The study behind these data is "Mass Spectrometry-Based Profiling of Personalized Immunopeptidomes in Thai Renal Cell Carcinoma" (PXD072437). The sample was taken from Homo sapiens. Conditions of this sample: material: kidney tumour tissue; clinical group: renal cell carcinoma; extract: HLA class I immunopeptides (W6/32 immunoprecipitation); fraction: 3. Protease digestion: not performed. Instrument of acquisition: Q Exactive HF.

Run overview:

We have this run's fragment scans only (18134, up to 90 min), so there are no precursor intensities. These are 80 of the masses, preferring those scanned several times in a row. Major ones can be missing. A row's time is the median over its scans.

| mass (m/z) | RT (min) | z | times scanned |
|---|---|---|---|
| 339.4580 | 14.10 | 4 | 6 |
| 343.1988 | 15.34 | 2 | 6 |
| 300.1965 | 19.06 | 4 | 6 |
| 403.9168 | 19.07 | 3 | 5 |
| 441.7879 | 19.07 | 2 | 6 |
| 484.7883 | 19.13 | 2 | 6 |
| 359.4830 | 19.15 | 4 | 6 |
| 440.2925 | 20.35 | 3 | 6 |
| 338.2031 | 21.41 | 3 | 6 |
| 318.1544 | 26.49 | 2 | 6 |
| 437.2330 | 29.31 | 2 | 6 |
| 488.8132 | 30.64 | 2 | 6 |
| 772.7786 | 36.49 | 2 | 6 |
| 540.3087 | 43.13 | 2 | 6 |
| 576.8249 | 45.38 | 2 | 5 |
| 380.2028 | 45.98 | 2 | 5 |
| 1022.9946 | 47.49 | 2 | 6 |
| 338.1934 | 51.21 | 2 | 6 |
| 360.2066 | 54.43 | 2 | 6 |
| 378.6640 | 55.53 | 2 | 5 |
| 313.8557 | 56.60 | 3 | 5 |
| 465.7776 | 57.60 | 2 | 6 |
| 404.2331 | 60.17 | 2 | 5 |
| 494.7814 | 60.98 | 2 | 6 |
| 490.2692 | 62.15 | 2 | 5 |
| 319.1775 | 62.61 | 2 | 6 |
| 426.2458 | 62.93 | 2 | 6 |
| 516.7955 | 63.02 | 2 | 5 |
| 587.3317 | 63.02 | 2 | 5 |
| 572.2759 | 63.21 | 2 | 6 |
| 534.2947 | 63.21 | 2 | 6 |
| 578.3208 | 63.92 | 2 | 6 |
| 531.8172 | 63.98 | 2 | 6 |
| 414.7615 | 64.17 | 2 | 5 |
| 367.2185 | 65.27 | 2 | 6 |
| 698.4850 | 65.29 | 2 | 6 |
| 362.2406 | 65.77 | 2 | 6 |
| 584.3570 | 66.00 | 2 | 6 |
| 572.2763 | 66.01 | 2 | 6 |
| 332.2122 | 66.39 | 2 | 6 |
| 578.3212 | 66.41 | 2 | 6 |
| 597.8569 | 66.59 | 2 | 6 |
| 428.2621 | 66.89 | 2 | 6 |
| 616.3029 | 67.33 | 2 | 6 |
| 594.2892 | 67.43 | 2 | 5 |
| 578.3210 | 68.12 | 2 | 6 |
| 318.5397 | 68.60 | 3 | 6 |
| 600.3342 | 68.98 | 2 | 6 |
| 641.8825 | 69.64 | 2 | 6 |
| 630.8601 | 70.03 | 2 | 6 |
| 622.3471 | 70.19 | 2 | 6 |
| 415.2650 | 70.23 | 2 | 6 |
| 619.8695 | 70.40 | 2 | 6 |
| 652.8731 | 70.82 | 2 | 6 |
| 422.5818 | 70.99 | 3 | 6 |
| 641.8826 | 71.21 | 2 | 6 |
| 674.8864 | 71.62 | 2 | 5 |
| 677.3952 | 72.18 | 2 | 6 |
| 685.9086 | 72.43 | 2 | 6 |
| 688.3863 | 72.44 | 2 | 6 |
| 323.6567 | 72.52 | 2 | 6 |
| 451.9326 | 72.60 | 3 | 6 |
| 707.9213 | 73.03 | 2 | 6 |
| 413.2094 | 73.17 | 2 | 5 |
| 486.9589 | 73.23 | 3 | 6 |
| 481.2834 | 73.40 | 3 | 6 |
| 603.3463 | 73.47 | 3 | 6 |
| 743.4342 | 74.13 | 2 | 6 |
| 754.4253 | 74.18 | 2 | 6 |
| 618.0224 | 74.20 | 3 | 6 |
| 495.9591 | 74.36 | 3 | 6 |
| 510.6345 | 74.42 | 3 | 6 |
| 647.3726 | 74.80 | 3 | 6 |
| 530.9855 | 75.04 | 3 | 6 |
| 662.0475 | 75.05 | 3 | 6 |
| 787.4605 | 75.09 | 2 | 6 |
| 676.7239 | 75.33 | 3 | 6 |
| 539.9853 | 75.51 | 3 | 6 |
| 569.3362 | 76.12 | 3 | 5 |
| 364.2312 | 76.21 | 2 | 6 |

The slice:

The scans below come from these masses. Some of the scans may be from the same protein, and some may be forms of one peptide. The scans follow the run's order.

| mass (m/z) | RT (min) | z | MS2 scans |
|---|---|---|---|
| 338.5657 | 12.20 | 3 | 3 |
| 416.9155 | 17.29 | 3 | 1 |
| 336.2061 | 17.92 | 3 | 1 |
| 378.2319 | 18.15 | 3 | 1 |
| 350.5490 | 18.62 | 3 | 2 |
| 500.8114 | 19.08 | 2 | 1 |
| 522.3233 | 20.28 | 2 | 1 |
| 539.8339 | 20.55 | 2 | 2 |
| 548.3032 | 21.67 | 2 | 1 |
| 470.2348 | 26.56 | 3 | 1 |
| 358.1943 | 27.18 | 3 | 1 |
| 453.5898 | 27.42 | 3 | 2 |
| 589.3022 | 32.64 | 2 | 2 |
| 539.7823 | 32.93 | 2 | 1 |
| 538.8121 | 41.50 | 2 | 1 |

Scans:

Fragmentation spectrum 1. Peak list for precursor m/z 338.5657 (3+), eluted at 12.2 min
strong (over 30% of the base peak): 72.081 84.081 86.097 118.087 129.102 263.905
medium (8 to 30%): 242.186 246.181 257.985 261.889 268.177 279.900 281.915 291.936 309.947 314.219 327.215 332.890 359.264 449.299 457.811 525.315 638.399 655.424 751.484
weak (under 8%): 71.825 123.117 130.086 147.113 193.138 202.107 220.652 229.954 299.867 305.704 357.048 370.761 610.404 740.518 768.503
Best hit: KRLSGLLKV 90%
From: ATP-dependent RNA helicase DDX24 (DDX24, Q9GZR7)
Fragment annotation: 118.087: y1, 246.181: y2, 359.264: y3, 655.424: b6, 768.503: b7, 268.177: b2-NH3, 525.315: b5-NH3, 638.399: b6-NH3, 751.484: b7-NH3, 740.518: a7, 332.890: p-NH3³⁺, 72.081: immonium V, 84.081: immonium K-NH3, 86.097: immonium L/I

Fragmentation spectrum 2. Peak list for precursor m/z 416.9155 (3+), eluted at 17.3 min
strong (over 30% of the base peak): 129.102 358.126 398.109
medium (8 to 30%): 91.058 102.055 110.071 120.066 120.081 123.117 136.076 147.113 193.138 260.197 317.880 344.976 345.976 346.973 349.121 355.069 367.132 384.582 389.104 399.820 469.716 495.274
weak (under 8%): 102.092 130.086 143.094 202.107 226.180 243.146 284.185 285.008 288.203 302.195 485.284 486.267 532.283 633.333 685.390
Best hit: RVFETLKDLK 90%
From: Toll-like receptor 5 (TLR5, O60602)
Fragment annotation: 147.113: y1, 260.197: y2, 532.283: b4, 633.333: b5, 495.274: b8²⁺, 129.102: y1-H2O, 130.086: y1-NH3, 120.081: b2-NH3²⁺, 486.267: b8-H2O²⁺, 102.055: immonium E

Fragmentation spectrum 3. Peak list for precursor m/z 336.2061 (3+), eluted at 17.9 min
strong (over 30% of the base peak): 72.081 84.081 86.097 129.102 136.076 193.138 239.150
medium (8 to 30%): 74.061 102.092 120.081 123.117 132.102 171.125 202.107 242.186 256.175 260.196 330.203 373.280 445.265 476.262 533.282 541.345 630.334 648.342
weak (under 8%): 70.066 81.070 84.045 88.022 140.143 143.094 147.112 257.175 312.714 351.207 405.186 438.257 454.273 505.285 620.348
Best hit: VRYGGTLKL 99%
From: Matrix-remodeling-associated protein 5 (MXRA5, Q9NR99)
Fragment annotation: 132.102: y1, 260.196: y2, 373.280: y3, 454.273: y8²⁺, 256.175: b2, 476.262: b4, 533.282: b5, 438.257: b8²⁺, 242.186: y2-H2O, 257.175: y5-H2O²⁺, 445.265: y8-H2O²⁺, 239.150: b2-NH3, 120.081: b2-NH3²⁺, 505.285: a5, 330.203: p-H2O³⁺, 72.081: immonium V, 74.061: immonium T, 84.081: immonium K-NH3, 86.097: immonium L/I, 136.076: immonium Y

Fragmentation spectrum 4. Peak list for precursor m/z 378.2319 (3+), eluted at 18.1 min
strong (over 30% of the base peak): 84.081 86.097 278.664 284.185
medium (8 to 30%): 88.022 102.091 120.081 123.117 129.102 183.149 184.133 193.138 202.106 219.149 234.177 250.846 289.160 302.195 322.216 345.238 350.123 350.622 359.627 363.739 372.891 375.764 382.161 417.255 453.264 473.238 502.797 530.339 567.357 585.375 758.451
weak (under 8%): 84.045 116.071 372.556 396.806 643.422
Best hit: KVFDLLNRK 99%
From: Kinesin-like protein KIF2A (KIF2A, O00139)
Fragment annotation: 417.255: y3, 530.339: y4, 643.422: y5, 322.216: y5²⁺, 758.451: y6, 453.264: y7²⁺, 502.797: y8²⁺, 129.102: y1-H2O, 473.238: b4-NH3, 372.556: p-NH3³⁺, 84.081: immonium K-NH3, 86.097: immonium L/I, 120.081: immonium F, 372.891: p-NH3³⁺ isotope

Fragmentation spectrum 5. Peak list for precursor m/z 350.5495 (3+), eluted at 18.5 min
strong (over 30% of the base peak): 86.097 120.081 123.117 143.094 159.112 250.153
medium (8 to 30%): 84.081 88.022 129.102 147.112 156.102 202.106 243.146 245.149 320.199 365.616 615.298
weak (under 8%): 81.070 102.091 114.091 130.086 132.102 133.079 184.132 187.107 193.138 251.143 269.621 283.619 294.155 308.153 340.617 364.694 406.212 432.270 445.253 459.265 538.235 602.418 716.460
Best hit: SVFNKTLLK 98%
From: Phospholipase B-like 1 (PLBD1, Q6P4A8)
Fragment annotation: 147.112: y1, 602.418: y5, 716.460: y6, 432.270: y7²⁺, 187.107: b2, 129.102: y1-H2O, 130.086: y1-NH3, 159.112: a2, 84.081: immonium K-NH3, 86.097: immonium L/I, 120.081: immonium F

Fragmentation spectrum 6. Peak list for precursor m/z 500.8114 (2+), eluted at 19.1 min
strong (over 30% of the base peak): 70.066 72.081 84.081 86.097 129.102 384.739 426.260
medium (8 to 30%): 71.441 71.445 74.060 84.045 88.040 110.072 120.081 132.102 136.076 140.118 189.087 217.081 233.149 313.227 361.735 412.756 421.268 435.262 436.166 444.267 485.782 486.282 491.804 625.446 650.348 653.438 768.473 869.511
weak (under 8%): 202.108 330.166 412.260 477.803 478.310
Best hit: RVKLGVDTI 90%
From: UBX domain-containing protein 6 (UBXN6, Q9BZV1)
Fragment annotation: 132.102: y1, 233.149: y2, 653.438: b6, 768.473: b7, 384.739: b7²⁺, 869.511: b8, 435.262: b8²⁺, 330.166: y3-H2O, 426.260: b8-H2O²⁺, 625.446: a6, 491.804: p-H2O²⁺, 189.087: internal DT-CO, 217.081: internal DT, 72.081: immonium V, 74.060: immonium T, 84.081: immonium K-NH3, 86.097: immonium L/I, 88.040: immonium D

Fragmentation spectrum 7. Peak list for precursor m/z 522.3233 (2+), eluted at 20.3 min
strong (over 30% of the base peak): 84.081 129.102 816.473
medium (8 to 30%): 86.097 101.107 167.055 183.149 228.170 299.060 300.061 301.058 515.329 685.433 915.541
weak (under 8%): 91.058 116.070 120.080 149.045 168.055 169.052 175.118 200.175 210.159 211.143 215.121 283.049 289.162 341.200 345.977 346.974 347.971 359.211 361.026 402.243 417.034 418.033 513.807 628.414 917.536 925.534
Best hit: KVMGILINR 99%
From: Serine/threonine-protein phosphatase 6 regulatory subunit 1 (PPP6R1, Q9UPN7)
Fragment annotation: 175.118: y1, 289.162: y2, 402.243: y3, 515.329: y4, 628.414: y5, 685.433: y6, 816.473: y7, 915.541: y8, 228.170: b2, 359.211: b3, 210.159: b2-H2O, 211.143: b2-NH3, 341.200: b3-H2O, 101.107: a1, 200.175: a2, 513.807: p-NH3²⁺, 84.081: immonium K-NH3, 86.097: immonium L/I

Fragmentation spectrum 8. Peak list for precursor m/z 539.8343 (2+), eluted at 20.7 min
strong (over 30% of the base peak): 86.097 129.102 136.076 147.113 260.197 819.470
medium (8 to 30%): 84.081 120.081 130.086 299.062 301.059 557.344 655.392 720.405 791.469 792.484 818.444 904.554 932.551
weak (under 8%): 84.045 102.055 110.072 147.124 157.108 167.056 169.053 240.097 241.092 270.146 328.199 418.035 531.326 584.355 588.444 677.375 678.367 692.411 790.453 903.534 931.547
Best hit: RILSSYVLK 98%
From: Inositol 1,4,5-trisphosphate receptor-interacting protein-like 2 (ITPRIPL2, Q3MIP1)
Fragment annotation: 147.113: y1, 260.197: y2, 557.344: b5, 720.405: b6, 819.470: b7, 932.551: b8, 129.102: y1-H2O, 130.086: y1-NH3, 791.469: y7-H2O, 904.554: y8-H2O, 692.411: a6, 531.326: p-NH3²⁺, 84.081: immonium K-NH3, 86.097: immonium L/I, 136.076: immonium Y

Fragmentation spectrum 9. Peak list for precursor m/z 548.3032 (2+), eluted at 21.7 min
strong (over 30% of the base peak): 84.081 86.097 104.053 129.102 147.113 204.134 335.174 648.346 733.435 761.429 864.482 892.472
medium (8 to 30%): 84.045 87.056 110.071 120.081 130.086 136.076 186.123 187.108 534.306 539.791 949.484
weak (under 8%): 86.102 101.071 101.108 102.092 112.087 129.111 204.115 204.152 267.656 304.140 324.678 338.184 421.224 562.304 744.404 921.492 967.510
Best hit: RTYLNLMGK 99%
From: Plakophilin-1 (PKP1, Q13835)
Fragment annotation: 147.113: y1, 204.134: y2, 335.174: y3, 562.304: y5, 421.224: b3, 534.306: b4, 267.656: b4²⁺, 648.346: b5, 324.678: b5²⁺, 761.429: b6, 892.472: b7, 949.484: b8, 129.102: y1-H2O, 130.086: y1-NH3, 186.123: y2-H2O, 187.108: y2-NH3, 921.492: y8-H2O, 744.404: b6-NH3, 129.111: a1, 733.435: a6, 864.482: a7, 539.791: p-NH3²⁺, 84.081: immonium K-NH3, 86.097: immonium L/I, 87.056: immonium N, 101.108: immonium K, 104.053: immonium M, 112.087: immonium R-NH3, 136.076: immonium Y

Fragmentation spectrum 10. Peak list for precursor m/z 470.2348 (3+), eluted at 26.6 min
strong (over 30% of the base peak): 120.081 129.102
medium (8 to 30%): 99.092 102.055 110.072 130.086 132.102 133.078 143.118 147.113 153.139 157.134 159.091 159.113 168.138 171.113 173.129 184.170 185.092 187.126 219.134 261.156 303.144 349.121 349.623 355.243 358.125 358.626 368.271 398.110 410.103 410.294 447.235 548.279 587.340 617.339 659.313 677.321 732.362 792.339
Best hit: RVVDFDETWNK 99%
From: Cullin-2 (CUL2, Q13617)
Fragment annotation: 147.113: y1, 261.156: y2, 447.235: y3, 548.279: y4, 677.321: y5, 792.339: y6, 355.243: b3, 617.339: b5, 732.362: b6, 129.102: y1-H2O, 130.086: y1-NH3, 659.313: y5-H2O, 120.081: b2-NH3²⁺, 102.055: immonium E, 159.091: immonium W

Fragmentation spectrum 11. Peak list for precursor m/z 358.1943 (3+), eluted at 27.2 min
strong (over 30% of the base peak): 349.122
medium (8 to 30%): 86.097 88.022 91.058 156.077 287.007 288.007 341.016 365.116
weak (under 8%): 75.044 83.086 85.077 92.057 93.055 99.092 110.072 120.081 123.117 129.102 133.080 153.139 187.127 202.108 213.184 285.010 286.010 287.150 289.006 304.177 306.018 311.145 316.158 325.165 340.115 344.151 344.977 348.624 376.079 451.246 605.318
Best hit: FRFPGALQH 90%
From: Zinc finger and BTB domain-containing protein 40 (ZBTB40, Q9NUA8)
Fragment annotation: 156.077: y1, 304.177: b2, 451.246: b3, 605.318: b5, 287.150: b2-NH3, 86.097: immonium L/I, 110.072: immonium H, 120.081: immonium F

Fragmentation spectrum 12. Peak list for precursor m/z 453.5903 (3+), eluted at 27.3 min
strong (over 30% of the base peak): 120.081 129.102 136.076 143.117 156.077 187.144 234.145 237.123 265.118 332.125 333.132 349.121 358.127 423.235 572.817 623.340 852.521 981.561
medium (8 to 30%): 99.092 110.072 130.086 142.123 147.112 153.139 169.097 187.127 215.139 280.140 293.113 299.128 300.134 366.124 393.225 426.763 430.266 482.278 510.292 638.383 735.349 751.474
Best hit: ITYETLKYISK 99%
From: DNA-directed RNA polymerase III subunit RPC9 (CRCP, O75575)
Fragment annotation: 147.112: y1, 234.145: y2, 510.292: y4, 638.383: y5, 751.474: y6, 852.521: y7, 426.763: y7²⁺, 981.561: y8, 572.817: y9²⁺, 623.340: y10²⁺, 215.139: b2, 129.102: y1-H2O, 130.086: y1-NH3, 482.278: y8-H2O²⁺, 187.144: a2, 136.076: immonium Y

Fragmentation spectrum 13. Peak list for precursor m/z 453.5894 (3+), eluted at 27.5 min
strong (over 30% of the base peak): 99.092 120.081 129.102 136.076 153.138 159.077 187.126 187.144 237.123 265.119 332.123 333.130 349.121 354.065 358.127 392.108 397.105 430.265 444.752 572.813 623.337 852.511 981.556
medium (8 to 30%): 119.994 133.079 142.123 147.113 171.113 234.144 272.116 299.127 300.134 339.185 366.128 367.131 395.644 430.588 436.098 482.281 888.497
The same precursor as scan 12 and at about the same time. Shared peaks include that scan's y1, y2, y7, y8, y9²⁺ and y10²⁺.
Best hit: ITYETLKYISK 99%
From: DNA-directed RNA polymerase III subunit RPC9 (CRCP, O75575)
Fragment annotation: 147.113: y1, 234.144: y2, 852.511: y7, 981.556: y8, 572.813: y9²⁺, 623.337: y10²⁺, 129.102: y1-H2O, 482.281: y8-H2O²⁺, 187.144: a2, 136.076: immonium Y

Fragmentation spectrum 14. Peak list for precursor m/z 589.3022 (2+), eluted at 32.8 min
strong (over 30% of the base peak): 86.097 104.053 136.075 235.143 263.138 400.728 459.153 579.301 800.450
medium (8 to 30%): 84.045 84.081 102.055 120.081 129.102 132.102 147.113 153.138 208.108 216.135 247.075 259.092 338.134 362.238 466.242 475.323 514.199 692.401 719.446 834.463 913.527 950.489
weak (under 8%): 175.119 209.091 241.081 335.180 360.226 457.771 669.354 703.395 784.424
Best hit: (pyro)-QTMDMIISKK 99%
From: Golgi pH regulator A (GPR89A, B7ZAQ6)
Fragment annotation: 147.113: y1, 362.238: y3, 475.323: y4, 719.446: y6, 360.226: y6²⁺, 459.153: b4, 129.102: y1-H2O, 84.045: a1, 84.081: immonium K-NH3, 86.097: immonium L/I, 104.053: immonium M

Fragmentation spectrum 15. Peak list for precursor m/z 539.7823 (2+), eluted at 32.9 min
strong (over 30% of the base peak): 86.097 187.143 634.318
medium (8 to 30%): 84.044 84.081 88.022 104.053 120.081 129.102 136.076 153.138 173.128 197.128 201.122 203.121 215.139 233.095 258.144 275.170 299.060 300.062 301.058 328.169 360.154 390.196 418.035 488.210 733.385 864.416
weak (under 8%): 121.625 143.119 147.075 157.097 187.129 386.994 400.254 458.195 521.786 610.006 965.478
Best hit: ITMVPFDQK 99%
From: Rho GTPase-activating protein 26 (ARHGAP26, Q9UNA1)
Fragment annotation: 275.170: y2, 390.196: y3, 634.318: y5, 733.385: y6, 965.478: y8, 215.139: b2, 129.102: y1-H2O, 258.144: y2-NH3, 197.128: b2-H2O, 328.169: b3-H2O, 187.143: a2, 233.095: internal TM, 360.154: internal PFD, 488.210: internal PFDQ, 84.044: immonium Q-NH3, 84.081: immonium K-NH3, 86.097: immonium L/I, 104.053: immonium M, 120.081: immonium F

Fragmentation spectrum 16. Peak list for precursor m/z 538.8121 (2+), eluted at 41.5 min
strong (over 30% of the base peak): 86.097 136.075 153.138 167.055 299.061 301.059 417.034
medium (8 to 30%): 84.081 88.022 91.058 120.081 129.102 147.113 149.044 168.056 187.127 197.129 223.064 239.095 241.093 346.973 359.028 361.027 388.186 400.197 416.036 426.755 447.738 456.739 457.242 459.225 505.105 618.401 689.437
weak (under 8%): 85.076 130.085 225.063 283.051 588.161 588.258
Best hit: (pyro)-QLYAMKVLK 99%
From: Ribosomal protein S6 kinase alpha-3 (RPS6KA3, P51812) (or a close relative)
Fragment annotation: 147.113: y1, 618.401: y5, 689.437: y6, 426.755: y7²⁺, 388.186: b3, 459.225: b4, 129.102: y1-H2O, 130.085: y1-NH3, 457.242: b8-NH3²⁺, 197.129: a2, 84.081: immonium K-NH3, 86.097: immonium L/I, 136.075: immonium Y

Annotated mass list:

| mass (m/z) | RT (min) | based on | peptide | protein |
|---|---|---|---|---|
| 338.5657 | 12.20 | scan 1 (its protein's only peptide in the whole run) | KRLSGLLKV | DDX24 (rests on one peptide) |
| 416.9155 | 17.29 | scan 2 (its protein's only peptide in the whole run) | RVFETLKDLK | TLR5 (rests on one peptide) |
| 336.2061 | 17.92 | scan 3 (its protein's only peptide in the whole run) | VRYGGTLKL | MXRA5 (rests on one peptide) |
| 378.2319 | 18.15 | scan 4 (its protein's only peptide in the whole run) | KVFDLLNRK | KIF2A (rests on one peptide) |
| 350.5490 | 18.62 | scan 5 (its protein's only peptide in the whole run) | SVFNKTLLK | PLBD1 (rests on one peptide) |
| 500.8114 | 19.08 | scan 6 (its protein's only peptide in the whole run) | RVKLGVDTI | UBXN6 (rests on one peptide) |
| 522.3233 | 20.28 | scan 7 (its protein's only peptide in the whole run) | KVMGILINR | PPP6R1 (rests on one peptide) |
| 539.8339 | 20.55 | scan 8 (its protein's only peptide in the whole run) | RILSSYVLK | ITPRIPL2 (rests on one peptide) |
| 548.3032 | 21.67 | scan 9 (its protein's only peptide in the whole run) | RTYLNLMGK | PKP1 (rests on one peptide) |
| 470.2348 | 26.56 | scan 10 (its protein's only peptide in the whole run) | RVVDFDETWNK | CUL2 (rests on one peptide) |
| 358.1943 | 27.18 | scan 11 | FRFPGALQH | ZBTB40 |
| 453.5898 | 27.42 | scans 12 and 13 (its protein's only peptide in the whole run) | ITYETLKYISK | CRCP (rests on one peptide) |
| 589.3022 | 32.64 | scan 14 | (pyro)-QTMDMIISKK | GPR89A |
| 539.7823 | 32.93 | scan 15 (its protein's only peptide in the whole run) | ITMVPFDQK | ARHGAP26 (rests on one peptide) |
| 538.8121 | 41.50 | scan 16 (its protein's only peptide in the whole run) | (pyro)-QLYAMKVLK | RPS6KA3 (or a close relative) (rests on one peptide) |